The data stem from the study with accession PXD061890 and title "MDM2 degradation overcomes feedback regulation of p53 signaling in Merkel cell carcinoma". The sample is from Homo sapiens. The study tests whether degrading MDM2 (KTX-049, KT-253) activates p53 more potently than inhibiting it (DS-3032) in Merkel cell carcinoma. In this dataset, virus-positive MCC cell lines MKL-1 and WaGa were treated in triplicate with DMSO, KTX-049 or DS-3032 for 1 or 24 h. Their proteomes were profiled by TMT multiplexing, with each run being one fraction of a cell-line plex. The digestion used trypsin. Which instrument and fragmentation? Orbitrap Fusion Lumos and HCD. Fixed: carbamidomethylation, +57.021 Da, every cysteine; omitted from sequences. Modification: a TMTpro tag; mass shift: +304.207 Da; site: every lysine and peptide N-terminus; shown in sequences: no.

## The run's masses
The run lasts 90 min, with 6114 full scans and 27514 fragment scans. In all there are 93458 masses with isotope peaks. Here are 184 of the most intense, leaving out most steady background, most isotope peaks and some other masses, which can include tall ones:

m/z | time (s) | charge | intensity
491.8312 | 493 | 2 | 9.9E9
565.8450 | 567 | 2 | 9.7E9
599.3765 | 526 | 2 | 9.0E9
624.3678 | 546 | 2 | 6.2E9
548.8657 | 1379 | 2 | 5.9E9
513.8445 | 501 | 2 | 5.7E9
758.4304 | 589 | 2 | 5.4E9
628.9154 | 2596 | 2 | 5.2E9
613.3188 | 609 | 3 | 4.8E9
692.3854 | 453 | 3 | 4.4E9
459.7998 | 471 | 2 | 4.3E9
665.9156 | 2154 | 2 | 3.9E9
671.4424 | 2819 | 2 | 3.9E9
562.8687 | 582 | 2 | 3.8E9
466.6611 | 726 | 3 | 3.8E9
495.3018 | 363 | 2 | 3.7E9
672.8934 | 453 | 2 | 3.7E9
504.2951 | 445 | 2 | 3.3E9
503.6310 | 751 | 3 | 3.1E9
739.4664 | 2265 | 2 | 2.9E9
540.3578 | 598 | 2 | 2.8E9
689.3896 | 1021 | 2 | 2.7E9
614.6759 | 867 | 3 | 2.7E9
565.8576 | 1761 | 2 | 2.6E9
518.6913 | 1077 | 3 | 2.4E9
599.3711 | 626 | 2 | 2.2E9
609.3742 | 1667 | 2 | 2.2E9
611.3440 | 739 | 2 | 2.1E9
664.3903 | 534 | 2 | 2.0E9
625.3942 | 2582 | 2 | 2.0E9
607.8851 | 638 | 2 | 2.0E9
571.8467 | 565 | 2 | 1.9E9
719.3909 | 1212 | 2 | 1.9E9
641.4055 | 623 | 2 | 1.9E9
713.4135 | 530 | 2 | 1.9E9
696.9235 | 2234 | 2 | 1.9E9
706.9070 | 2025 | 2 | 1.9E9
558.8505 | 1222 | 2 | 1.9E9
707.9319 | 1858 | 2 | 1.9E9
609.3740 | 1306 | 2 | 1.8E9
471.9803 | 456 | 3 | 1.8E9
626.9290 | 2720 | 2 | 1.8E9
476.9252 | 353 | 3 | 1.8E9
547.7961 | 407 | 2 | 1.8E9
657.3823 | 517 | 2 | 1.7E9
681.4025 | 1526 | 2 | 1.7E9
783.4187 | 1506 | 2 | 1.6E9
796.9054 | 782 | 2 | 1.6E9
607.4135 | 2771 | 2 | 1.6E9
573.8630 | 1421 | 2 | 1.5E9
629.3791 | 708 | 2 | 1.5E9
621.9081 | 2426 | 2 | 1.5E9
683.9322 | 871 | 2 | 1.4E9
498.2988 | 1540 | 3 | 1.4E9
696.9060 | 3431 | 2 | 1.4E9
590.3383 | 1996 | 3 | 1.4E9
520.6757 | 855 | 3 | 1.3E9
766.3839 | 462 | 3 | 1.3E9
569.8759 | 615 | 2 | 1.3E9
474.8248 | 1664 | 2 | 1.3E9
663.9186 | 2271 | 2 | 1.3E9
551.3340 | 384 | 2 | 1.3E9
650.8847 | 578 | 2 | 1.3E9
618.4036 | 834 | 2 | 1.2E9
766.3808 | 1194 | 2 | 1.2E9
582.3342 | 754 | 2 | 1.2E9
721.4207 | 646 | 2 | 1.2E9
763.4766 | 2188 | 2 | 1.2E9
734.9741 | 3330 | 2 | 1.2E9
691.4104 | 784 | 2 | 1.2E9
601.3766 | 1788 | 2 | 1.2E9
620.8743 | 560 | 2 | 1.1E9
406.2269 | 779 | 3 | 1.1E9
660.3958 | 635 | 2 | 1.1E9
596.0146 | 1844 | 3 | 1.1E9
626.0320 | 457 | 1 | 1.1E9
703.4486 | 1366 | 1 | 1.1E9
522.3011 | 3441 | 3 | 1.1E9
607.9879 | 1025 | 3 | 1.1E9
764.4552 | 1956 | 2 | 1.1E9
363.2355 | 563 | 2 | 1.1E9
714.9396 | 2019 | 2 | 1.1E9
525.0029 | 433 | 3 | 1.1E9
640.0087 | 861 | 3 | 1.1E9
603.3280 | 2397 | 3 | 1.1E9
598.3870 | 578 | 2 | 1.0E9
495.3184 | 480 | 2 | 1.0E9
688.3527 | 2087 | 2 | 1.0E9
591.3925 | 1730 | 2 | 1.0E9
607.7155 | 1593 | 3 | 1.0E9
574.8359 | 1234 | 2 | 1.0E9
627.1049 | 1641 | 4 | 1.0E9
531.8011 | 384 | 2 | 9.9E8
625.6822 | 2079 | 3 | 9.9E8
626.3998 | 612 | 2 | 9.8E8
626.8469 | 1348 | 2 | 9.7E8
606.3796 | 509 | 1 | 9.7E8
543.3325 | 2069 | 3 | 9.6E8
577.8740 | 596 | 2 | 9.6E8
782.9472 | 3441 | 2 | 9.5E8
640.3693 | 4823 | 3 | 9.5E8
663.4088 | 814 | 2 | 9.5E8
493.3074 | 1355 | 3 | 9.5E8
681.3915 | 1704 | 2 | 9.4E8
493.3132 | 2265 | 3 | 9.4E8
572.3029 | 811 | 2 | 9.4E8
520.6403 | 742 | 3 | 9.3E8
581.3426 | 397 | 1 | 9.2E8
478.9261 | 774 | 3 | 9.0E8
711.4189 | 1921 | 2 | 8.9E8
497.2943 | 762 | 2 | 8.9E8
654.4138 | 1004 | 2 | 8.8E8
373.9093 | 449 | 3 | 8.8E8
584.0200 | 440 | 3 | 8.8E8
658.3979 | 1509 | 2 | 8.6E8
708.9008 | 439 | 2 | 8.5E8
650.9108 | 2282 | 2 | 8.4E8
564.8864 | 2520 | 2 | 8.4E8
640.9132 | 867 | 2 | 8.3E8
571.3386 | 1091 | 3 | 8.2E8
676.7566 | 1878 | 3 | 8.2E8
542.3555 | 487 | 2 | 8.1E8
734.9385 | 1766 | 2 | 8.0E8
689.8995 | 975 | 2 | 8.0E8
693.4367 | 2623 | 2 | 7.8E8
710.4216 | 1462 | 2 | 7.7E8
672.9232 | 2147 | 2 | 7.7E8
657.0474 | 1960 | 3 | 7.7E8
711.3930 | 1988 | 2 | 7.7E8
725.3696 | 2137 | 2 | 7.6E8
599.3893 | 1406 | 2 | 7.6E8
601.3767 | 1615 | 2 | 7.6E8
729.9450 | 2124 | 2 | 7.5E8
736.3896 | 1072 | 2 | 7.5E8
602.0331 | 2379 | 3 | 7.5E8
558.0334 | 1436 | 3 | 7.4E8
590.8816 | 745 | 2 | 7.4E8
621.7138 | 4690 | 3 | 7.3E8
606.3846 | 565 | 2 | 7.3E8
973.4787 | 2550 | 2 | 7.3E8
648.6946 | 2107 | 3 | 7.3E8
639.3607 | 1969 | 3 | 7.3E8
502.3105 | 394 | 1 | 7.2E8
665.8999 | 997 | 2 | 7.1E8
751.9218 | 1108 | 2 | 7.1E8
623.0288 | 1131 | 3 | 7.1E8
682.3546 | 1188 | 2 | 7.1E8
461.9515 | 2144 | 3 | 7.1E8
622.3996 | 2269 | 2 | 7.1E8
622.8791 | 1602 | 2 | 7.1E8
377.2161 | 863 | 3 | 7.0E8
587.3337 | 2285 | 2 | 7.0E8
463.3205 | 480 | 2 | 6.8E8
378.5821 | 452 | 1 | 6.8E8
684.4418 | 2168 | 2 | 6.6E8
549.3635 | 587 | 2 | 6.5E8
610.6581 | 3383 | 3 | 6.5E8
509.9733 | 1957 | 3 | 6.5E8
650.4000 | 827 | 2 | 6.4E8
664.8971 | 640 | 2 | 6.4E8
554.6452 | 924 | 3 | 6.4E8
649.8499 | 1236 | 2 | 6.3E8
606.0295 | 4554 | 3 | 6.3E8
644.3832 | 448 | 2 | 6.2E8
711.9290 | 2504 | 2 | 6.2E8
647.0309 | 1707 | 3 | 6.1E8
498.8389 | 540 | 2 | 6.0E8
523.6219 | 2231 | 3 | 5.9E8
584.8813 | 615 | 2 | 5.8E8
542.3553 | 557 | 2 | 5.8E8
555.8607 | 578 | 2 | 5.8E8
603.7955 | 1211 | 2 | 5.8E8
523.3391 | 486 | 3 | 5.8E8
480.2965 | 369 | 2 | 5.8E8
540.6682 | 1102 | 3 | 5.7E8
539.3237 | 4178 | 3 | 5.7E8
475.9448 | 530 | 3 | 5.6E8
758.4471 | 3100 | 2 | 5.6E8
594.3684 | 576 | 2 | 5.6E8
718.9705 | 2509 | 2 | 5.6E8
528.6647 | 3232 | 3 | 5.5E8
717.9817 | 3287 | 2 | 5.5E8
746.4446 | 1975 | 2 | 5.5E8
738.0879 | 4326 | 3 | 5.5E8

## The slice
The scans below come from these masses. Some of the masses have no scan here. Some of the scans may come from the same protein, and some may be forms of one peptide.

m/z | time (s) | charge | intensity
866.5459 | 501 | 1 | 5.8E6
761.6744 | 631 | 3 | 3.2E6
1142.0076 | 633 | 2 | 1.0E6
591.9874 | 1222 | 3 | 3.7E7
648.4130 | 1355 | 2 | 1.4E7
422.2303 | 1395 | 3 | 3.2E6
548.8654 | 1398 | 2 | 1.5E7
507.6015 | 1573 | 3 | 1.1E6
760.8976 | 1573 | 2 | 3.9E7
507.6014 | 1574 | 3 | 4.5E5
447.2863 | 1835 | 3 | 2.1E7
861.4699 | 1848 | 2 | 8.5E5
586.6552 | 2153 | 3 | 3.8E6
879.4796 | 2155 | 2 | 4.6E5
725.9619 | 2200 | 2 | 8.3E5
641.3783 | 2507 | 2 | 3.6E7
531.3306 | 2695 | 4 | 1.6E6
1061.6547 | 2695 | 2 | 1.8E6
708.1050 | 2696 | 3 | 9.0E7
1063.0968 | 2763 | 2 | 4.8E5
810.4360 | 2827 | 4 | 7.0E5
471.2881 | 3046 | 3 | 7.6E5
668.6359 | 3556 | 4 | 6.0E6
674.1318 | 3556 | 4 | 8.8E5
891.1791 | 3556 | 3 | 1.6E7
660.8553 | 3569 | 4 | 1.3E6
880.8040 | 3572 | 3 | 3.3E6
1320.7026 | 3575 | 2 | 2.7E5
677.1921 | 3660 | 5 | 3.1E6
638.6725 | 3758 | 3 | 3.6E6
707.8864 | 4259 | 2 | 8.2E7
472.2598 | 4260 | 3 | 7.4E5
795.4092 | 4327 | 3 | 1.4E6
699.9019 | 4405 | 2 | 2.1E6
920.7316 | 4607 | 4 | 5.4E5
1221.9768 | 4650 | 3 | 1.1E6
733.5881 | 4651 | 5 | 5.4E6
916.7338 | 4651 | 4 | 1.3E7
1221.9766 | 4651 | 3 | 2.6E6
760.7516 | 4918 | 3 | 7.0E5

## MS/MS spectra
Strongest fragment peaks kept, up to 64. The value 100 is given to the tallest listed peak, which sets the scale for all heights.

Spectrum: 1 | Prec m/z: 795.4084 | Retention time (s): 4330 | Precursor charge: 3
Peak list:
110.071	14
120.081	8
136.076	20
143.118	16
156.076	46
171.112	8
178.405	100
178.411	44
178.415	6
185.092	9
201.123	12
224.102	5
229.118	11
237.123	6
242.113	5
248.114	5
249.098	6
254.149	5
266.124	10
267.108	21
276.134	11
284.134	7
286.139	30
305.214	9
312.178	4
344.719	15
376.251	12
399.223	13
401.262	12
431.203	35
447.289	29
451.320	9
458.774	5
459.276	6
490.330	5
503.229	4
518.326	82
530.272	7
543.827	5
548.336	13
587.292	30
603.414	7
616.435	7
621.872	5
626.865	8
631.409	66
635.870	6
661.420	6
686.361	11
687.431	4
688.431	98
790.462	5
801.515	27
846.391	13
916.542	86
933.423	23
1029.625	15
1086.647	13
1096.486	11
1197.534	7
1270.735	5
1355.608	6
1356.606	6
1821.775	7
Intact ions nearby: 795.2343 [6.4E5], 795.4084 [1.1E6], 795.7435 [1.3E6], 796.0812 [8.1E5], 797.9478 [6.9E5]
Assigned peaks:
156.076: y1
284.134: y2
431.203: y3
530.272: y4
587.292: y5
686.361: y6
846.391: y7
933.423: y8
1096.486: y9
1197.534: y10
1355.608: y12
376.251: b1
447.289: b2
518.326: b3
631.409: b4
688.431: b5
801.515: b6
916.542: b7
1029.625: b8
1086.647: b9
266.124: y2-H2O
267.108: y2-NH3
1270.735: b11-H2O
490.330: a3
603.414: a4
143.118: int(IG-CO)
171.112: int(IG)
201.123: int(ID-CO)
229.118: int(ID)
276.134: int(FQ)
286.139: int(GID)
399.223: int(IGID)
110.071: immonium H
120.081: immonium F
136.076: immonium Y
305.214: cleaved tag
1356.606: y12 M+1
Candidate sequences:
- AAAIGIDLGTTYSCVGVFQH [high, 90%]

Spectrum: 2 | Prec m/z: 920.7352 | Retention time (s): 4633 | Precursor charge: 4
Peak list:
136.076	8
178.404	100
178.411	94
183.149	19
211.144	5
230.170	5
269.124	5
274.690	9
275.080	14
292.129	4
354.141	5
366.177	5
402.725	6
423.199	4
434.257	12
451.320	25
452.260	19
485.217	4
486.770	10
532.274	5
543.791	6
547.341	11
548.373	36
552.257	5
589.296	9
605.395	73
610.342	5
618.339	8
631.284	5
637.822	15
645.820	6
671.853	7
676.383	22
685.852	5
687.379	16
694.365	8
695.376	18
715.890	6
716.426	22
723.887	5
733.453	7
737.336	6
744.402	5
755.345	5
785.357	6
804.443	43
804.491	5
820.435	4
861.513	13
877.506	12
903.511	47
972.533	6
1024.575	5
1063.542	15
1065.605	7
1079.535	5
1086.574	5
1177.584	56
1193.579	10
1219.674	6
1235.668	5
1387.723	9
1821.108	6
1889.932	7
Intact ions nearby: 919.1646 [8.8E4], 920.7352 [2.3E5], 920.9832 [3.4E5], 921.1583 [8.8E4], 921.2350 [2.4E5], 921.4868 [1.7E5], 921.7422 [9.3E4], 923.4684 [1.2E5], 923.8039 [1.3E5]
Assigned peaks:
451.320: y1
548.373: y2
274.690: y2++
605.395: y3
733.453: y4
804.491: y5
861.513: y6
1065.605: y8
1219.674: y10
610.342: y10++
695.376: y12++
723.887: y13++
434.257: b1
547.341: b2
676.383: b3
804.443: b4
903.511: b5
1063.542: b6
1177.584: b7
1387.723: b9
716.426: y4-NH3
183.149: int(PI-CO)
211.144: int(PI)
269.124: int(GPGG)
275.080: int(CN)
292.129: int(YQ)
485.217: int(CNPI)
136.076: immonium Y
Candidate sequences:
- ELEQVCNPIISGLYQGAGGP(ox)GPGGFGAQGPK [very low, 30%]
- ELEQVCNPIISGLYQGAGGPGP(ox)GGFGAQGPK [very low, 25%]
Too few site-determining ions to place the modification firmly.

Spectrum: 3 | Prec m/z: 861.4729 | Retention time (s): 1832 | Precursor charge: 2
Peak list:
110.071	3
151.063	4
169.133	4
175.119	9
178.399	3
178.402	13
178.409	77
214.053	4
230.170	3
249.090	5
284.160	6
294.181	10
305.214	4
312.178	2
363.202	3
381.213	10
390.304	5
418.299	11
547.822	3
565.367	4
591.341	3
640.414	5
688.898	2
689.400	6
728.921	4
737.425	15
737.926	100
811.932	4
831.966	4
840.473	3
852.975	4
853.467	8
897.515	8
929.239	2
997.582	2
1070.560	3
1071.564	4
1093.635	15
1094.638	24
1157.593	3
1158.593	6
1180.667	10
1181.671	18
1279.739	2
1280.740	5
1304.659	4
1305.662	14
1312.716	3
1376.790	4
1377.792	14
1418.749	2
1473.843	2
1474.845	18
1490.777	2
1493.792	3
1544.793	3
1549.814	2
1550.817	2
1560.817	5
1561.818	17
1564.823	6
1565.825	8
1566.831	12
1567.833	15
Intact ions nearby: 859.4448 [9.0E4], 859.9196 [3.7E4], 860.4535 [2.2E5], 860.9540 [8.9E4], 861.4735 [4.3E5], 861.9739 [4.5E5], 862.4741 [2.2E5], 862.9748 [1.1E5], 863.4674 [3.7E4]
Assigned peaks:
175.119: y1
312.178: y2
840.473: y7
1157.593: y10
1304.659: y11
418.299: b1
565.367: b2
1070.560: b7
390.304: a1
110.071: immonium H
305.214: cleaved tag
Candidate sequences:
- LFSTETSLQVHR [low, 55%]

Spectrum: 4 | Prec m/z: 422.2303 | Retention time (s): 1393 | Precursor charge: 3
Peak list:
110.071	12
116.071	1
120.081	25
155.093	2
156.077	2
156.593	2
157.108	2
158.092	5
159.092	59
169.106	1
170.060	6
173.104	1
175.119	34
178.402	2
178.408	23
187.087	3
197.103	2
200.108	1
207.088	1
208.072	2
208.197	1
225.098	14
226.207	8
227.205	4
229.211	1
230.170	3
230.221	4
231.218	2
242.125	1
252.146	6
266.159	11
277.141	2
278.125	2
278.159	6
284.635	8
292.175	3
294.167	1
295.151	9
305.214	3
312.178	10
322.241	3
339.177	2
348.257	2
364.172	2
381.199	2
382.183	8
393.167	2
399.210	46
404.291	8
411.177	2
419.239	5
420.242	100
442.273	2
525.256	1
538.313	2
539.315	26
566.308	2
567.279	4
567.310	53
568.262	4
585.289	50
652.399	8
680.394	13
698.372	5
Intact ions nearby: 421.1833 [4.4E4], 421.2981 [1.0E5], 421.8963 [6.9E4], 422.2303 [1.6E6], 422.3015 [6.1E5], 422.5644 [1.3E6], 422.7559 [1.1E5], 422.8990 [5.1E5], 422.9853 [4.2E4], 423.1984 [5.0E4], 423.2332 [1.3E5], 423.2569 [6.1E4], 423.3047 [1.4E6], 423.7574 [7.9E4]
Assigned peaks:
175.119: y1
312.178: y2
156.593: y2++
399.210: y3
200.108: y3++
585.289: y4
698.372: y5
420.242: b1
567.310: b2
680.394: b3
157.108: y1-H2O
158.092: y1-NH3
294.167: y2-H2O
295.151: y2-NH3
381.199: y3-H2O
382.183: y3-NH3
567.279: y4-H2O
568.262: y4-NH3
284.635: y4-NH3++
539.315: a2
652.399: a3
197.103: int(SH-CO)
207.088: int(SH-H2O)
225.098: int(SH)
393.167: int(WSH-H2O)
411.177: int(WSH)
110.071: immonium H
120.081: immonium F
159.092: immonium W
305.214: cleaved tag
Candidate sequences:
- DFLWSHR [very high, 99%]

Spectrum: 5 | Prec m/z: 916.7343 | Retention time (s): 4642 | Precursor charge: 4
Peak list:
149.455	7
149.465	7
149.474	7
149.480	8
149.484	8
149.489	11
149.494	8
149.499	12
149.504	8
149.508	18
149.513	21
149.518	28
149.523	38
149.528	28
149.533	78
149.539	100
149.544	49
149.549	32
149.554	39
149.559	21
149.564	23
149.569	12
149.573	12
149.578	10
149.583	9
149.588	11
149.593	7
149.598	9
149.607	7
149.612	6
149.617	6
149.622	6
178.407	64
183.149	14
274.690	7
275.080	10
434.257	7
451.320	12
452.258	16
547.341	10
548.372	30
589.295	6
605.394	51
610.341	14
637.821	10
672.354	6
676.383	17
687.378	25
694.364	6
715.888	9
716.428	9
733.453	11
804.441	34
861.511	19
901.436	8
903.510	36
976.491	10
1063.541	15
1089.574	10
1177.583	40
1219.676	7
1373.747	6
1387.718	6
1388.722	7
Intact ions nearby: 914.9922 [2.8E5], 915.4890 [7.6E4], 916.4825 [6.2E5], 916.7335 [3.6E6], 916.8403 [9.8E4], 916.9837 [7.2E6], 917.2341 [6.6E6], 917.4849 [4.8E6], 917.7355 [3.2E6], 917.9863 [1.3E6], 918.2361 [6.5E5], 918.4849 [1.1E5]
Assigned peaks:
451.320: y1
548.372: y2
274.690: y2++
605.394: y3
733.453: y4
861.511: y6
1219.676: y10
610.341: y10++
1373.747: y12
687.378: y12++
715.888: y13++
434.257: b1
547.341: b2
676.383: b3
804.441: b4
903.510: b5
1063.541: b6
1177.583: b7
1387.718: b9
716.428: y4-NH3
1388.722: b9 M+1
Candidate sequences:
- ELEQVCNPIISGLYQGAGGPGPGGFGAQGPK [very high, 99%]

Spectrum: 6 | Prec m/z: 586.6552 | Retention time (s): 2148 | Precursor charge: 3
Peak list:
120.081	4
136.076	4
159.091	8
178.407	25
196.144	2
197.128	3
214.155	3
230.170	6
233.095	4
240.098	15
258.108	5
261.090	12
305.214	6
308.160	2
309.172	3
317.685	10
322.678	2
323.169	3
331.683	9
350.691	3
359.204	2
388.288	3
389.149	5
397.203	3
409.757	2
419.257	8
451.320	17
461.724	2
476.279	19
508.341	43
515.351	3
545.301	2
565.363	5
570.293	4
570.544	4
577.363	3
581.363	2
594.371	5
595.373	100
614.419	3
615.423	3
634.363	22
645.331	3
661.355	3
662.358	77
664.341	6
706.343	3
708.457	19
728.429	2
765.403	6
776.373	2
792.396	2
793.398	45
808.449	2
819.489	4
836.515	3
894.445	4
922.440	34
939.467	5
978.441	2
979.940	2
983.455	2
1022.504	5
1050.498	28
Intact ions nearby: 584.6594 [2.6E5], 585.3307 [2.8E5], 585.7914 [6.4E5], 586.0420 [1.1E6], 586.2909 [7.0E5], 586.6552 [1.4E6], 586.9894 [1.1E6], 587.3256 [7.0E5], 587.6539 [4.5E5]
Assigned peaks:
451.320: y1
508.341: y2
595.373: y3
708.457: y4
836.515: y5
419.257: b1
476.279: b2
662.358: b3
793.398: b4
922.440: b5
1050.498: b6
577.363: y3-H2O
819.489: y5-NH3
409.757: y5-H2O++
661.355: y9-H2O++
645.331: b3-NH3
776.373: b4-NH3
634.363: a3
765.403: a4
894.445: a5
1022.504: a6
233.095: int(ME-CO)
240.098: int(EQ-H2O)
258.108: int(EQ)
261.090: int(ME)
389.149: int(MEQ)
159.091: immonium W
305.214: cleaved tag
Candidate sequences:
- NGWMEQISGK [very high, 99%]

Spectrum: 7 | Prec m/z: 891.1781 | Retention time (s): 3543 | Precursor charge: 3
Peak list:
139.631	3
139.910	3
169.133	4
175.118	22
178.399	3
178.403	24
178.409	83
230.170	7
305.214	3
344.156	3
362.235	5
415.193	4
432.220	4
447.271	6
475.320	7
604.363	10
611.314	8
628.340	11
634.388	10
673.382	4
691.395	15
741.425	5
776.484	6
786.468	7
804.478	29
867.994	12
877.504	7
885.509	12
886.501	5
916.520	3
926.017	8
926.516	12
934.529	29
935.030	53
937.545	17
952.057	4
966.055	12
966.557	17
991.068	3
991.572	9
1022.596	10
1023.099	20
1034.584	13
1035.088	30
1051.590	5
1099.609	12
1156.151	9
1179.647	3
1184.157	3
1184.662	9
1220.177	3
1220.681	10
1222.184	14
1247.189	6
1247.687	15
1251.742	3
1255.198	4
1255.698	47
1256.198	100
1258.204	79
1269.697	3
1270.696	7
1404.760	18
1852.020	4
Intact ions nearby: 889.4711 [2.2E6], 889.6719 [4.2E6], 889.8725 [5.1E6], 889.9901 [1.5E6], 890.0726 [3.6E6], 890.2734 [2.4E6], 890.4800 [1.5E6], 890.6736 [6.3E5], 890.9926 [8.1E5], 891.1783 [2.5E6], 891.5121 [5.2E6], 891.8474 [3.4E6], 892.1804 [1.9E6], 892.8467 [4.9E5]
Assigned peaks:
175.118: y1
432.220: y4
628.340: y6
741.425: y7
937.545: y9
1051.590: y10
1179.647: y11
1404.760: y13
934.529: y17++
991.068: y18++
1034.584: y19++
362.235: b1
475.320: b2
604.363: b3
691.395: b4
804.478: b5
634.388: b9++
867.994: b13++
916.520: b14++
966.055: b15++
1022.596: b16++
344.156: y3-NH3
415.193: y4-NH3
611.314: y6-NH3
926.017: y17-NH3++
673.382: b4-H2O
786.468: b5-H2O
776.484: a5
885.509: prec-NH3+++
305.214: cleaved tag
926.516: y17-NH3++ M+1
935.030: y17++ M+1
966.557: b15++ M+1
1023.099: b16++ M+1
1035.088: y19++ M+1
Candidate sequences:
- GLESLPPLRPQQNPVLPVAGER [very high, 99%]

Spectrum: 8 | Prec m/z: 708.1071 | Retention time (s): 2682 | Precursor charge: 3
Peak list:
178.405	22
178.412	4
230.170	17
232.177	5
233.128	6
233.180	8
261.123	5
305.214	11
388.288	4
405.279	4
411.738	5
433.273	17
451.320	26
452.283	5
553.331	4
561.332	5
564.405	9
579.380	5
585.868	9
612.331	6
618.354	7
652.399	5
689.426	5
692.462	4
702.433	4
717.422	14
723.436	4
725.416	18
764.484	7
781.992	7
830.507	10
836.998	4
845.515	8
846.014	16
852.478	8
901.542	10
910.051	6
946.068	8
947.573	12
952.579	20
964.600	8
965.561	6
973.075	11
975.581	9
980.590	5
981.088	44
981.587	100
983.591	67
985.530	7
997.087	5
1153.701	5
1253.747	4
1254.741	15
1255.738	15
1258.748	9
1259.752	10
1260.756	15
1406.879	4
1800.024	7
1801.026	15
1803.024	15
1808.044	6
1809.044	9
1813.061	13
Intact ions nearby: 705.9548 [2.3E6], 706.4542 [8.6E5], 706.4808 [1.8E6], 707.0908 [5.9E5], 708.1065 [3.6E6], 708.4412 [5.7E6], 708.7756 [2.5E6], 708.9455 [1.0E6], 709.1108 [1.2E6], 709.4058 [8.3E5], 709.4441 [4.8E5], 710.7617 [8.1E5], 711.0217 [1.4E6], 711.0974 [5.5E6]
Assigned peaks:
451.320: y1
579.380: y2
692.462: y3
952.579: y5
845.515: y12++
433.273: b1
561.332: b2
618.354: b3
717.422: b4
830.507: b5
901.542: b6
585.868: b8++
1153.701: b8-NH3
405.279: a1
689.426: a4
702.433: prec-NH3+++
305.214: cleaved tag
Candidate sequences:
- QQGVLALRPYLQK [very high, 99%]
Apparently also in the isolation window: FTVAELK (2+, m/z 708.44): b2 553.331, y2 564.405, b3 652.399, b4 723.436, y4 764.484, b5 852.478, y6 964.600, b6 965.561

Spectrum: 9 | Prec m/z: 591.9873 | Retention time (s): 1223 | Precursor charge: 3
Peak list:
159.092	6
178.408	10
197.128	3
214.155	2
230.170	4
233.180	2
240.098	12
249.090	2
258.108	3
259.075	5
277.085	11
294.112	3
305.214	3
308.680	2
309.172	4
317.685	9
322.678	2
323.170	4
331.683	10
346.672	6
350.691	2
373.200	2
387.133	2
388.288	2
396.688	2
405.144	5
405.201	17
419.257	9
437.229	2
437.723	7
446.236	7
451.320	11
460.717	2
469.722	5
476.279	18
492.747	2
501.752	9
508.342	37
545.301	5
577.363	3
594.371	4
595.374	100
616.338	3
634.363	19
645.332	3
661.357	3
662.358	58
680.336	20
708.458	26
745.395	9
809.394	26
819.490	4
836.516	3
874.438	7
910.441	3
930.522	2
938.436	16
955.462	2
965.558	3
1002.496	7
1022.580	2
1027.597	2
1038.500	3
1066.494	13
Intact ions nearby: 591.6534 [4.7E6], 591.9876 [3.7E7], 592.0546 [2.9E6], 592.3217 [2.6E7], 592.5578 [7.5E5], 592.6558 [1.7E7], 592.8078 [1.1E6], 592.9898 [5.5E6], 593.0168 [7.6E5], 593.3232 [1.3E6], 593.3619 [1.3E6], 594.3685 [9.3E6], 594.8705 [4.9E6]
Compared with scan 6, the neutral mass is about 16.00 Da heavier. Shared peaks include that scan's b1, b2, b3, y1, y2, y3, y4 and y5. Moved by the same mass: that scan's b4 to 809.394, b5 to 938.436, b6 to 1066.494.
Assigned peaks:
451.320: y1
508.342: y2
595.374: y3
708.458: y4
836.516: y5
965.558: y6
419.257: b1
476.279: b2
662.358: b3
809.394: b4
938.436: b5
1066.494: b6
577.363: y3-H2O
819.490: y5-NH3
645.332: b3-NH3
745.395: b4-CH4SO
874.438: b5-CH4SO
1002.496: b6-CH4SO
634.363: a3
910.441: a5
1038.500: a6
240.098: int(EQ-H2O)
249.090: int(M(ox)E-CO)
258.108: int(EQ)
259.075: int(M(ox)E-H2O)
277.085: int(M(ox)E)
387.133: int(M(ox)EQ-H2O)
405.144: int(M(ox)EQ)
159.092: immonium W
305.214: cleaved tag
Candidate sequences:
- NGWM(ox)EQISGK [very high, 99%]

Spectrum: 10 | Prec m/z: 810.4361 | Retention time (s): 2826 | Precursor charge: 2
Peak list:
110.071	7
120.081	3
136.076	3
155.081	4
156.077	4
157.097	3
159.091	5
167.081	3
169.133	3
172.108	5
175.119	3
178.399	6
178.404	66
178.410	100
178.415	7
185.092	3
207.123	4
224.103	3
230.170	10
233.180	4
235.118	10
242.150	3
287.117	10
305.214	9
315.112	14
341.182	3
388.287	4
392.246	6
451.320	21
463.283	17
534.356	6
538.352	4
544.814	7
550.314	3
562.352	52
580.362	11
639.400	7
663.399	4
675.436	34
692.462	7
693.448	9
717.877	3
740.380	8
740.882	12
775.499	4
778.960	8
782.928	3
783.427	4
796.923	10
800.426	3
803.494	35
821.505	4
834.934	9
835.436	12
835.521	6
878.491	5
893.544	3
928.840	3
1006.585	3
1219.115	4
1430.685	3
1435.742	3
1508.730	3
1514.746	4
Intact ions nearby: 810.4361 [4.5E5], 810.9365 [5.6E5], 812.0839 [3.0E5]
Assigned peaks: no assignments
Candidate sequences: no reliable match

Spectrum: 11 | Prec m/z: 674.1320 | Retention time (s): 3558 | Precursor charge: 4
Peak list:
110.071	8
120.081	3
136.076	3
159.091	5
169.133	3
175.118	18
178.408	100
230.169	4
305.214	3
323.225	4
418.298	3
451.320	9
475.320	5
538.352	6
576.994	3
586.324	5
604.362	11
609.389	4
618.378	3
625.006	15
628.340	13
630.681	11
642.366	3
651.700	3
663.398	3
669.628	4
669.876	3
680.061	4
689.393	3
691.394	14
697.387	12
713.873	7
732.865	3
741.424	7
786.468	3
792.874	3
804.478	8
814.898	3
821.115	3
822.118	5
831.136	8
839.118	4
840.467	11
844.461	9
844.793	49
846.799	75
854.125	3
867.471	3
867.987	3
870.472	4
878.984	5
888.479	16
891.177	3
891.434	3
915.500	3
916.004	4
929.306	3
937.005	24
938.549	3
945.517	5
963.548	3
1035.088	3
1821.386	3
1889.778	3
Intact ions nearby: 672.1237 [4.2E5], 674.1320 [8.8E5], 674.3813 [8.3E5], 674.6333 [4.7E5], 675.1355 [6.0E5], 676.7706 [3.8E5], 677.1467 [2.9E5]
Assigned peaks: no assignments
Candidate sequences: no peptide assigned

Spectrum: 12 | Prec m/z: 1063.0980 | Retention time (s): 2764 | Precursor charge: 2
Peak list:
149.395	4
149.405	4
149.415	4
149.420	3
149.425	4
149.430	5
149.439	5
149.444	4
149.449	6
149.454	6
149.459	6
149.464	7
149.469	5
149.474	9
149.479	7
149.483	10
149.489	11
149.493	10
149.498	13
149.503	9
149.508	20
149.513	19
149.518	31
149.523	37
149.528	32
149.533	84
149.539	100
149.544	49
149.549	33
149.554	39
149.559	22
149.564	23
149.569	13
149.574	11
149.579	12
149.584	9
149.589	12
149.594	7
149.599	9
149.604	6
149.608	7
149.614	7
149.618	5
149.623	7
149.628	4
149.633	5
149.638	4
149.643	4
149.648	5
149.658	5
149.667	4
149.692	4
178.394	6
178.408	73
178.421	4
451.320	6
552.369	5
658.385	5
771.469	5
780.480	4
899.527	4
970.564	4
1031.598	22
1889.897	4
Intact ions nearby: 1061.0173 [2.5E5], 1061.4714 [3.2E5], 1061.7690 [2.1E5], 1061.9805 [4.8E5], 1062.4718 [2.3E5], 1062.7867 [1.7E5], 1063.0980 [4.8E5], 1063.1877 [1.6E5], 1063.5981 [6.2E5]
Assigned peaks:
451.320: y1
552.369: y2
780.480: y4
658.385: b3
771.469: b4
899.527: b5
970.564: b6
Candidate sequences:
- PQQIQALM(ox)DEVTK [moderate, 65%]

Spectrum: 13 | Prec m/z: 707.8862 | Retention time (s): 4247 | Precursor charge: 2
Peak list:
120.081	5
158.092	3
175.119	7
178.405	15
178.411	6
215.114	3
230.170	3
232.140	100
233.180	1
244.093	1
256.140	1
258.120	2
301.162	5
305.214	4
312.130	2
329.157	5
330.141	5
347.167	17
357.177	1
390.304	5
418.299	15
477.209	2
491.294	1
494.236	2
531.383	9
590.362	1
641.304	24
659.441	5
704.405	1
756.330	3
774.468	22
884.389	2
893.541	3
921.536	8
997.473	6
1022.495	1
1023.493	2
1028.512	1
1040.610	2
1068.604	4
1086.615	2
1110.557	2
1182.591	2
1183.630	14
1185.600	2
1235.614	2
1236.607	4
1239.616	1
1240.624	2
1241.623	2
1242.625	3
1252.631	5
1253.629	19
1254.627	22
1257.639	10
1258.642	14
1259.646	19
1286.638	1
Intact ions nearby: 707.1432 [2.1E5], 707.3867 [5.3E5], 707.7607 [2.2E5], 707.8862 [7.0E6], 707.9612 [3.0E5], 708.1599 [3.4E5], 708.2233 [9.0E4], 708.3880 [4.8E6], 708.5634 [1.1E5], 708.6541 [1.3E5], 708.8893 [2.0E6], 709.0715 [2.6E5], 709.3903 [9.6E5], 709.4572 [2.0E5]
Assigned peaks:
175.119: y1
232.140: y2
347.167: y3
494.236: y4
641.304: y5
756.330: y6
884.389: y7
997.473: y8
418.299: b1
531.383: b2
659.441: b3
774.468: b4
921.536: b5
1068.604: b6
1183.630: b7
158.092: y1-NH3
215.114: y2-NH3
329.157: y3-H2O
330.141: y3-NH3
477.209: y4-NH3
390.304: a1
893.541: a5
1040.610: a6
244.093: int(QD)
357.177: int(LQD)
120.081: immonium F
305.214: cleaved tag
Candidate sequences:
- LLQDFFN(deam)GR [very high, 99%]

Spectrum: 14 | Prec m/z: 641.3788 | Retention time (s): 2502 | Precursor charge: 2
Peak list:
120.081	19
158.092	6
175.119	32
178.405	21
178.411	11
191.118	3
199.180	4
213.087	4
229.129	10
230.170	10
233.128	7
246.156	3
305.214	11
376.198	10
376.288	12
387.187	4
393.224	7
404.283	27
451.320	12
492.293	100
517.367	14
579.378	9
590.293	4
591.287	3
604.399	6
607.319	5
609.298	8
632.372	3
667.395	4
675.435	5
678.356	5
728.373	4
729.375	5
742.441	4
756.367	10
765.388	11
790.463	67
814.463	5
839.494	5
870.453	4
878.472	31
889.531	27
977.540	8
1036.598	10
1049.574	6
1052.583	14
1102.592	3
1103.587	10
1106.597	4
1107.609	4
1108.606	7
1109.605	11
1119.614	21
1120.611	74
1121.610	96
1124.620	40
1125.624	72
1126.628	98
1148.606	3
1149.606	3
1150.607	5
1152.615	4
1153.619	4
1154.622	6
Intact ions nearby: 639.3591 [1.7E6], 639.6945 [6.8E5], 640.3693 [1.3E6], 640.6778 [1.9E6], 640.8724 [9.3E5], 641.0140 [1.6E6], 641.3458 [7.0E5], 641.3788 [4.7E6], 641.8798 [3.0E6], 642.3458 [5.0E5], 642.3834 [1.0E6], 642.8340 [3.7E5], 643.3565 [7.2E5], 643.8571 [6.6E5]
Assigned peaks:
175.119: y1
246.156: y2
393.224: y3
492.293: y4
607.319: y5
678.356: y6
765.388: y7
878.472: y8
404.283: b1
517.367: b2
604.399: b3
675.435: b4
790.463: b5
889.531: b6
1036.598: b7
158.092: y1-NH3
229.129: y2-NH3
376.198: y3-NH3
590.293: y5-NH3
376.288: a1
632.372: prec-H2O++
387.187: int(LSAD)
120.081: immonium F
305.214: cleaved tag
Candidate sequences:
- VLSADVFAR [very high, 99%]

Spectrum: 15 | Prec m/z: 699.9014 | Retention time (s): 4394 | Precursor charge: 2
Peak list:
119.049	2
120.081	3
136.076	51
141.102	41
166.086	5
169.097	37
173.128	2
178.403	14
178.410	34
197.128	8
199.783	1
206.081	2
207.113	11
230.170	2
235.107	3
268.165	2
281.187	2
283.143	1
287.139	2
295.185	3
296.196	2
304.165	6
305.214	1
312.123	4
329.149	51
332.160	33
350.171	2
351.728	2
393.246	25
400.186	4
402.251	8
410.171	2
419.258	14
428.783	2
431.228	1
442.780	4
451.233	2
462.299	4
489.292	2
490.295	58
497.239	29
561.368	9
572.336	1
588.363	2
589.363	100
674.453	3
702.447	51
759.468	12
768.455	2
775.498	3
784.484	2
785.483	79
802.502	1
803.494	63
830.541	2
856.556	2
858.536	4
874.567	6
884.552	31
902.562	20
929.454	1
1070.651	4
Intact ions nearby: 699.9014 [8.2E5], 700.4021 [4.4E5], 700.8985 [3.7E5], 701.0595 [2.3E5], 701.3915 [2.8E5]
Assigned peaks:
166.086: y1
329.149: y2
400.186: y3
497.239: y4
419.258: b1
490.295: b2
589.363: b3
702.447: b4
803.494: b5
902.562: b6
1070.651: b8
572.336: b3-NH3
785.483: b5-H2O
884.552: b6-H2O
462.299: a2
561.368: a3
674.453: a4
775.498: a5
874.567: a6
141.102: int(PA-CO)
169.097: int(PA)
197.128: int(VP)
207.113: int(AY-CO)
235.107: int(AY)
268.165: int(VPA)
332.160: int(PAY)
431.228: int(VPAY)
120.081: immonium F
136.076: immonium Y
305.214: cleaved tag
Candidate sequences:
- NAVITVPAYF [very high, 99%]

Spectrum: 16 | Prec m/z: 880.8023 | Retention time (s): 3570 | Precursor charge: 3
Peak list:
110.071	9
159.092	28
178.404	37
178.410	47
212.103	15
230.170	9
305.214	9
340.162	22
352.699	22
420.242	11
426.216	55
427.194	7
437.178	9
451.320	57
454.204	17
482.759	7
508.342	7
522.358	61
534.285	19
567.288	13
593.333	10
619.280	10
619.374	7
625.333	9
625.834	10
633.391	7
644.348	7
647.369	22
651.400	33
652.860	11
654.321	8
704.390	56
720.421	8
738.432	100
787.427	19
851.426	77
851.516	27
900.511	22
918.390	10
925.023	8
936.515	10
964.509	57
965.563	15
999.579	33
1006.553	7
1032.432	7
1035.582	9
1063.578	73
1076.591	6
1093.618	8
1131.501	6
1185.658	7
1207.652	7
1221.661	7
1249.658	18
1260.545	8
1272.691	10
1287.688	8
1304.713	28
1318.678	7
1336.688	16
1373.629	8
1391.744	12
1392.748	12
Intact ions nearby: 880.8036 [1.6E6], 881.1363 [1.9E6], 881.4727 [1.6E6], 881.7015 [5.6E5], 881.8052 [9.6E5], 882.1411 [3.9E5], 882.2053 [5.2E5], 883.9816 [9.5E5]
Assigned peaks:
451.320: y1
522.358: y2
651.400: y3
738.432: y4
851.516: y5
965.563: y6
1093.618: y7
1207.652: y8
1304.713: y9
652.860: y9++
1391.744: y10
420.242: b1
534.285: b2
647.369: b3
704.390: b4
851.426: b5
964.509: b6
1063.578: b7
1249.658: b8
1336.688: b9
633.391: y3-H2O
720.421: y4-H2O
1076.591: y7-NH3
1287.688: y9-NH3
644.348: y9-NH3++
787.427: b5-CH4SO
900.511: b6-CH4SO
999.579: b7-CH4SO
1185.658: b8-CH4SO
1272.691: b9-CH4SO
1318.678: b9-H2O
619.374: a3
936.515: a6
1035.582: a7
1221.661: a8
212.103: int(PN)
340.162: int(PNQ)
427.194: int(SPNQ)
454.204: int(PNQN)
567.288: int(PNQNL)
654.321: int(PNQNLS)
159.092: immonium W
305.214: cleaved tag
1392.748: y10 M+1
Candidate sequences:
- DNLGM(ox)LVWSPNQNLSEAK [very high, 99%]

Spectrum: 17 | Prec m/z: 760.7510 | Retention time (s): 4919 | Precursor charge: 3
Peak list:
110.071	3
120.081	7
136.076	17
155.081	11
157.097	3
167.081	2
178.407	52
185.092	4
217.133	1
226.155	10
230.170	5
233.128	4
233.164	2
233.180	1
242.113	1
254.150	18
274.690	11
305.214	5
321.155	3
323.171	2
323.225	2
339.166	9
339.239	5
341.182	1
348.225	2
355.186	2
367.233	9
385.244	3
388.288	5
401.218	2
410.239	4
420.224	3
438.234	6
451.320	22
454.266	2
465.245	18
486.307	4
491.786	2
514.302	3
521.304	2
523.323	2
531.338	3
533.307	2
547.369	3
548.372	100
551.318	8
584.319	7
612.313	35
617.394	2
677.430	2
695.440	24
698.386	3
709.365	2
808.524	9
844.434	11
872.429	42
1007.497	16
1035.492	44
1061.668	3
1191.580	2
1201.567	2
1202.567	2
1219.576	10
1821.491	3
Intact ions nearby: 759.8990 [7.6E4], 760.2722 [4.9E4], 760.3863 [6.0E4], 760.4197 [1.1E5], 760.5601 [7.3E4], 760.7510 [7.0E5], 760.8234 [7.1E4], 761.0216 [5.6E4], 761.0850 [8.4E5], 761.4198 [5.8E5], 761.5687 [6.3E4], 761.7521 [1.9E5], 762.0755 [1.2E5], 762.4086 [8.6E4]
Assigned peaks:
451.320: y1
548.372: y2
274.690: y2++
695.440: y3
348.225: y3++
808.524: y4
1061.668: y7
531.338: y7++
465.245: b1
612.313: b2
709.365: b3
872.429: b4
1035.492: b5
1219.576: b7
677.430: y3-H2O
1201.567: b7-H2O
584.319: a2
844.434: a4
1007.497: a5
1191.580: a7
155.081: int(PG)
157.097: int(GV)
167.081: int(PS-H2O)
185.092: int(PS)
242.113: int(SPG)
254.150: int(PGV)
339.166: int(PSPG)
341.182: int(SPGV)
367.233: int(PGVL)
438.234: int(PSPGV)
514.302: int(PGVLF)
551.318: int(PSPGVL)
120.081: immonium F
136.076: immonium Y
305.214: cleaved tag
1202.567: b7-H2O M+1
Candidate sequences:
- CFPYYPSPGVLFPK [very high, 99%]

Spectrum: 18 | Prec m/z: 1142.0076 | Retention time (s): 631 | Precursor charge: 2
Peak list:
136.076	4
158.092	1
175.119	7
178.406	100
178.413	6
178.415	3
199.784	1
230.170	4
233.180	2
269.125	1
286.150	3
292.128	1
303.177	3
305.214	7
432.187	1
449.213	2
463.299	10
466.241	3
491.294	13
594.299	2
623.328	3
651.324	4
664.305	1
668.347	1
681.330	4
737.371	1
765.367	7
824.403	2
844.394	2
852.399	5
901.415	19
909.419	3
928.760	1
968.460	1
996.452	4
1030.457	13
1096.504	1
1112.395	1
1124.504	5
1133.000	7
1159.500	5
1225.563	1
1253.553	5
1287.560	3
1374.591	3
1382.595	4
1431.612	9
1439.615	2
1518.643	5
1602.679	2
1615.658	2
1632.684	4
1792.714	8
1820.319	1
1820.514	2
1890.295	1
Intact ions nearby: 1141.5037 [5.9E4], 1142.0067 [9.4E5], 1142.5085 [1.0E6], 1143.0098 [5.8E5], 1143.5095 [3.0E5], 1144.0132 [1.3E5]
Assigned peaks:
175.119: y1
303.177: y2
466.241: y3
594.299: y4
681.330: y5
844.394: y6
901.415: y7
1030.457: y8
1159.500: y9
1287.560: y10
1374.591: y11
1431.612: y12
1518.643: y13
1632.684: y14
1792.714: y15
491.294: b1
651.324: b2
765.367: b3
852.399: b4
909.419: b5
996.452: b6
1124.504: b7
1253.553: b8
1382.595: b9
1439.615: b10
1602.679: b11
158.092: y1-NH3
286.150: y2-NH3
449.213: y3-NH3
664.305: y5-NH3
1615.658: y14-NH3
463.299: a1
623.328: a2
737.371: a3
824.403: a4
968.460: a6
1225.563: a8
1133.000: prec-H2O++
292.128: int(QY)
136.076: immonium Y
305.214: cleaved tag
Candidate sequences:
- WCNSGSQEEGYSQYQR [very high, 99%]

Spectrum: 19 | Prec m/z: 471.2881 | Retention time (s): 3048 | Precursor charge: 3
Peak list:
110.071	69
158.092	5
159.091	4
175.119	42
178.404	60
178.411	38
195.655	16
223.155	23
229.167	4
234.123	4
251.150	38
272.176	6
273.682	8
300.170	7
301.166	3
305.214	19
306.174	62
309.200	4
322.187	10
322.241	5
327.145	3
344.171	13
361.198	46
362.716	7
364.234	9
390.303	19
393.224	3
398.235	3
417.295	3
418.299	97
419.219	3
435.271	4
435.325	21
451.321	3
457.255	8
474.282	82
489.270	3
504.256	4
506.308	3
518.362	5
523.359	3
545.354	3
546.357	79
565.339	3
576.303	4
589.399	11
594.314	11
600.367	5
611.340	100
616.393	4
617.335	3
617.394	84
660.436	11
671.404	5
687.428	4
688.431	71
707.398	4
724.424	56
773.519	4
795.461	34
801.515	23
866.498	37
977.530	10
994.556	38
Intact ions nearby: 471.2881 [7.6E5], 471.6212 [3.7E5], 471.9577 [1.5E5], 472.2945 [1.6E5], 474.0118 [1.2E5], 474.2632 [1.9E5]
Assigned peaks:
175.119: y1
361.198: y2
474.282: y3
611.340: y4
306.174: y4++
724.424: y5
362.716: y5++
795.461: y6
398.235: y6++
866.498: y7
994.556: y8
418.299: b1
546.357: b2
617.394: b3
688.431: b4
801.515: b5
158.092: y1-NH3
344.171: y2-NH3
457.255: y3-NH3
594.314: y4-NH3
707.398: y5-NH3
977.530: y8-NH3
489.270: y8-NH3++
600.367: b3-NH3
671.404: b4-NH3
390.303: a1
518.362: a2
589.399: a3
660.436: a4
773.519: a5
223.155: int(LH-CO)
251.150: int(LH)
272.176: int(LW-CO)
300.170: int(LW)
322.187: int(ALH)
364.234: int(LHL)
393.224: int(AALH)
435.271: int(ALHL)
110.071: immonium H
159.091: immonium W
305.214: cleaved tag
Candidate sequences:
- IQAALHLWR [very high, 99%]

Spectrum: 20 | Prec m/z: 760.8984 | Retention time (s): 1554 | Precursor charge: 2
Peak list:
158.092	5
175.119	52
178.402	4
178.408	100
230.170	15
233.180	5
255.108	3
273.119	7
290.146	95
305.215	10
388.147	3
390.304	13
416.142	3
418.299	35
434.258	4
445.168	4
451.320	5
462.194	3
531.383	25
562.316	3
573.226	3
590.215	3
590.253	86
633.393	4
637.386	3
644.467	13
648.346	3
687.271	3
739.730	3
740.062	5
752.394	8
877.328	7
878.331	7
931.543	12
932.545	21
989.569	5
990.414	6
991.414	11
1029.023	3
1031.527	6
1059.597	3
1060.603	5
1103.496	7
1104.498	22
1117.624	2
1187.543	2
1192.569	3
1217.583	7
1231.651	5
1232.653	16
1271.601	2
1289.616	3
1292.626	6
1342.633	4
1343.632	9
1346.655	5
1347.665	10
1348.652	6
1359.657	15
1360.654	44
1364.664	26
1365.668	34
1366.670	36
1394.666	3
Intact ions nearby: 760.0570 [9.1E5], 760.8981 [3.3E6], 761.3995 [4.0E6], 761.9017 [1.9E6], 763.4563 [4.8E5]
Assigned peaks:
175.119: y1
290.146: y2
462.194: y4
590.253: y6
877.328: y9
990.414: y10
1103.496: y11
418.299: b1
531.383: b2
644.467: b3
931.543: b6
1059.597: b8
1231.651: b10
158.092: y1-NH3
273.119: y2-NH3
388.147: y3-NH3
445.168: y4-NH3
573.226: y6-NH3
687.271: y7-H2O
390.304: a1
305.215: cleaved tag
878.331: y9 M+1
Candidate sequences:
- LLIDGDGAGDDR [very high, 99%]

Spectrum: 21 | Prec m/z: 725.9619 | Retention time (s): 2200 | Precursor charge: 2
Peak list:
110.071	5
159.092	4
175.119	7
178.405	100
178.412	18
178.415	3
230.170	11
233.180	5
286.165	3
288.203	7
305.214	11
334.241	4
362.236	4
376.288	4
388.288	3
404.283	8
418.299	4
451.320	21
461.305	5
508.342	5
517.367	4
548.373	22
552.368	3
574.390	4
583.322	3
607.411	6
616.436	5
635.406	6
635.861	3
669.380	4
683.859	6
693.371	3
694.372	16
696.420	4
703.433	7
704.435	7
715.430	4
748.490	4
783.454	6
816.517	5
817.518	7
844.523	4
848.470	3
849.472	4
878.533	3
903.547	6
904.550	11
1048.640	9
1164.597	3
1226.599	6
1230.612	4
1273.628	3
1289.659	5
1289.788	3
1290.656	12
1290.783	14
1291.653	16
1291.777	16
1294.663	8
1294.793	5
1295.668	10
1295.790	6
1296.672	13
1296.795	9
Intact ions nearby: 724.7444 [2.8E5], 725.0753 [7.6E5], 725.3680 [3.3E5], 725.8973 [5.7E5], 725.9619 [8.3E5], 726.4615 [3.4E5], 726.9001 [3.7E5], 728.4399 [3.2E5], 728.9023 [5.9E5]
Assigned peaks:
451.320: y1
548.373: y2
635.406: y3
748.490: y4
404.283: b1
461.305: b2
574.390: b3
703.433: b4
816.517: b5
903.547: b6
376.288: a1
305.214: cleaved tag
Candidate sequences:
- VGLELSPK [very high, 99%]

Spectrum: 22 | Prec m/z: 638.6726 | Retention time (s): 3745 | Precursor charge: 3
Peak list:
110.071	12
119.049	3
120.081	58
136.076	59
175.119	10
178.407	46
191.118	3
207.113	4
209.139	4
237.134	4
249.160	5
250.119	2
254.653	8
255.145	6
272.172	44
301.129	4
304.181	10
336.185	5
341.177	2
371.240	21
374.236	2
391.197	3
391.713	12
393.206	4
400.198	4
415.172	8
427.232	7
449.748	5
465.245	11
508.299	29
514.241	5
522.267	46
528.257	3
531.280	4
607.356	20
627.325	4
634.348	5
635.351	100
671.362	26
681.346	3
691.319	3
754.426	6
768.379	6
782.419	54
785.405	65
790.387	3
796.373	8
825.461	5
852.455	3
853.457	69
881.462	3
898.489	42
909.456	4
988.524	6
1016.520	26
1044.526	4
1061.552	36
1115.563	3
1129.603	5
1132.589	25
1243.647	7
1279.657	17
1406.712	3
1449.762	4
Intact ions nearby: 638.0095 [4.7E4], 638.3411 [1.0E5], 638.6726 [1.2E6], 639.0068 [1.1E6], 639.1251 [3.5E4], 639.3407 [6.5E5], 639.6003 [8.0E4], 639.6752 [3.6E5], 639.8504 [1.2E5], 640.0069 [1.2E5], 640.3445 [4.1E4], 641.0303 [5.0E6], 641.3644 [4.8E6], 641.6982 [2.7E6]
Assigned peaks:
175.119: y1
272.172: y2
371.240: y3
508.299: y4
254.653: y4++
671.362: y5
336.185: y5++
785.405: y6
393.206: y6++
898.489: y7
449.748: y7++
1061.552: y8
531.280: y8++
1132.589: y9
1279.657: y10
1449.762: y12
465.245: b1
522.267: b2
635.351: b3
782.419: b4
853.457: b5
1016.520: b6
1129.603: b7
1243.647: b8
1406.712: b9
255.145: y2-NH3
768.379: y6-NH3
881.462: y7-NH3
1044.526: y8-NH3
1115.563: y9-NH3
607.356: a3
754.426: a4
825.461: a5
988.524: a6
209.139: int(HV-CO)
237.134: int(HV)
301.129: int(YH)
391.197: int(YLN)
400.198: int(YHV)
415.172: int(NYH)
514.241: int(NYHV)
528.257: int(LNYH)
110.071: immonium H
120.081: immonium F
136.076: immonium Y
Candidate sequences:
- CGIFAYLNYHVPR [very high, 99%]

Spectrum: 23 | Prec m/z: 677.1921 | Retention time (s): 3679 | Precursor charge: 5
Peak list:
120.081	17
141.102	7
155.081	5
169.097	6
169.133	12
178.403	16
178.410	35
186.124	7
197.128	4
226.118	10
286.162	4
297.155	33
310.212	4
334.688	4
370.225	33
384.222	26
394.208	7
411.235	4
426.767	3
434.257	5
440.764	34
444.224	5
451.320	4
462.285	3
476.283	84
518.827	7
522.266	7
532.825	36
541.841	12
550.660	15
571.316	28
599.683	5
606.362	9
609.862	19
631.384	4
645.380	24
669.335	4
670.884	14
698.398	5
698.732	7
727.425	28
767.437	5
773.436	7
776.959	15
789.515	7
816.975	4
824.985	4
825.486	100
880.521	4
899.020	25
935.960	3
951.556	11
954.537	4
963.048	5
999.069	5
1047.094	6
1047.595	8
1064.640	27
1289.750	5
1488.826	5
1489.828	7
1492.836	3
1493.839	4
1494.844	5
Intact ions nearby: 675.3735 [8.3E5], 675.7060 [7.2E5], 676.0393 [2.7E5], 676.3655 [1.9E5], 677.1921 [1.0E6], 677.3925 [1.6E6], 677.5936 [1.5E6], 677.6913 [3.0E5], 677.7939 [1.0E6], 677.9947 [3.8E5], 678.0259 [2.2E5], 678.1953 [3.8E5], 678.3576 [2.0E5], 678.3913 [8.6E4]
Assigned peaks:
451.320: y1
789.515: y4
541.841: y6++
606.362: y7++
670.884: y8++
727.425: y9++
776.959: y10++
825.486: y11++
550.660: y11+++
899.020: y12++
599.683: y12+++
963.048: y13++
1047.094: y15++
698.398: y15+++
773.436: y18+++
434.257: b1
571.316: b2
286.162: b2++
334.688: b3++
767.437: b4
384.222: b4++
880.521: b5
440.764: b5++
951.556: b6
476.283: b6++
1064.640: b7
532.825: b7++
609.862: b9++
1289.750: b10
645.380: b10++
816.975: y11-NH3++
954.537: y13-NH3++
141.102: int(AP-CO)
155.081: int(PG)
169.097: int(AP)
169.133: int(PV-CO)
197.128: int(PV)
226.118: int(PGA)
297.155: int(PAQ)
310.212: int(PVL)
394.208: int(PGAPA)
444.224: int(PAQF)
522.266: int(PGAPAQ)
120.081: immonium F
698.732: y15+++ M+1
1047.595: y15++ M+1
Candidate sequences:
- EHPVLALPGAPAQFPVLEEHRPLQK [very high, 99%]

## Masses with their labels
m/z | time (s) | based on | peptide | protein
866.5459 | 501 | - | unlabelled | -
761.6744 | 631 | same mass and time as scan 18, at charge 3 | WCNSGSQEEGYSQYQR | THOC7
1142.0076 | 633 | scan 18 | WCNSGSQEEGYSQYQR | THOC7
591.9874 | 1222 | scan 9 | NGWM(ox)EQISGK | HP1BP3
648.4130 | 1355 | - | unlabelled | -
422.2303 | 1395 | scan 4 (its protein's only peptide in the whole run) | DFLWSHR | PIK3CA (rests on one peptide)
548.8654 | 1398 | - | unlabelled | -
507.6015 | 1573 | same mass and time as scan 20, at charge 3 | LLIDGDGAGDDR | THOC7
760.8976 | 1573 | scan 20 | LLIDGDGAGDDR | THOC7
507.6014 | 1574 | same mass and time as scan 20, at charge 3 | LLIDGDGAGDDR | THOC7
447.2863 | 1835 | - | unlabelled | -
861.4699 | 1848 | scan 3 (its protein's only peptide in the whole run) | LFSTETSLQVHR (uncertain) | ZNF574, if the peptide is right (rests on one peptide)
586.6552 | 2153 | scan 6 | NGWMEQISGK | HP1BP3
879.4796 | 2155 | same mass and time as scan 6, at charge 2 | NGWMEQISGK | HP1BP3
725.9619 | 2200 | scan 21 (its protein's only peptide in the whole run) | VGLELSPK | SETD6 (rests on one peptide)
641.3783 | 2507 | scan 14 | VLSADVFAR | MARS1
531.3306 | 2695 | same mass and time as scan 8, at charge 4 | QQGVLALRPYLQK | MARS1
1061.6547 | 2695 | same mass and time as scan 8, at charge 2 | QQGVLALRPYLQK | MARS1
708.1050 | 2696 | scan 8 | QQGVLALRPYLQK | MARS1
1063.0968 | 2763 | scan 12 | PQQIQALM(ox)DEVTK (uncertain) | MARS1, if the peptide is right
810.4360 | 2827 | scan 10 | unlabelled | -
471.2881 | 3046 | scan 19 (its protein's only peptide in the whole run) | IQAALHLWR | TTC39B (rests on one peptide)
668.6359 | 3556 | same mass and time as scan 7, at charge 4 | GLESLPPLRPQQNPVLPVAGER | MARS1
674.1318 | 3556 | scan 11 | unlabelled | -
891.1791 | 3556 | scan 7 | GLESLPPLRPQQNPVLPVAGER | MARS1
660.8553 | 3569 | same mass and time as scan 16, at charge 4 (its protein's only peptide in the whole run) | DNLGM(ox)LVWSPNQNLSEAK | RCOR1 (rests on one peptide)
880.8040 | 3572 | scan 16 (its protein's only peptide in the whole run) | DNLGM(ox)LVWSPNQNLSEAK | RCOR1 (rests on one peptide)
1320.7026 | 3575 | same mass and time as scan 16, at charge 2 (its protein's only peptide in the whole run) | DNLGM(ox)LVWSPNQNLSEAK | RCOR1 (rests on one peptide)
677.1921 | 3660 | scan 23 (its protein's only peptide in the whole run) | EHPVLALPGAPAQFPVLEEHRPLQK | POFUT1 (rests on one peptide)
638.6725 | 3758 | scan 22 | CGIFAYLNYHVPR | GFPT1
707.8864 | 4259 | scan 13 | LLQDFFN(deam)GR | HSPA1A
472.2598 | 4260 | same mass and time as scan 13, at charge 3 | LLQDFFN(deam)GR | HSPA1A
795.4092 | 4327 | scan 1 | AAAIGIDLGTTYSCVGVFQH | HSPA1A
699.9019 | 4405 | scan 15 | NAVITVPAYF | HSPA1A (or a close relative)
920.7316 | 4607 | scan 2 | ELEQVCNPIISGLYQGAGGP(ox)GPGGFGAQGPK (only a guess) | HSPA1A, if the peptide is right
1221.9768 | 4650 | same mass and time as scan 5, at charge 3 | ELEQVCNPIISGLYQGAGGPGPGGFGAQGPK | HSPA1A
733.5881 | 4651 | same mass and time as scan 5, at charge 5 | ELEQVCNPIISGLYQGAGGPGPGGFGAQGPK | HSPA1A
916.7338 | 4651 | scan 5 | ELEQVCNPIISGLYQGAGGPGPGGFGAQGPK | HSPA1A
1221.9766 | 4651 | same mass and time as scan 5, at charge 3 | ELEQVCNPIISGLYQGAGGPGPGGFGAQGPK | HSPA1A
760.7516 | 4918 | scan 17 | CFPYYPSPGVLFPK | HP1BP3

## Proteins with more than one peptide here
- Scans 1, 5, 13 and 15: 4 peptides of Heat shock 70 kDa protein 1A (HSPA1A, P0DMV8). These scans cover residues 4-23, 141-150, 349-357 and 598-628 of its 641 residues. 1 of the peptides could also come from a close relative. Scan 2 may belong here too.
- Scans 6, 9 and 17: 2 peptides of Heterochromatin protein 1-binding protein 3 (HP1BP3, Q5SSJ5). These scans cover residues 394-403 and 412-425 of its 553 residues.
- Scans 7, 8 and 14: 3 peptides of Methionine--tRNA ligase, cytoplasmic (MARS1, P56192). These scans cover residues 192-204, 243-264 and 288-296 of its 900 residues. Scan 12 may belong here too.
- Scans 18 and 20: 2 peptides of THO complex subunit 7 (THOC7, Q6I9Y2). These scans cover residues 14-25 and 37-52 of its 204 residues.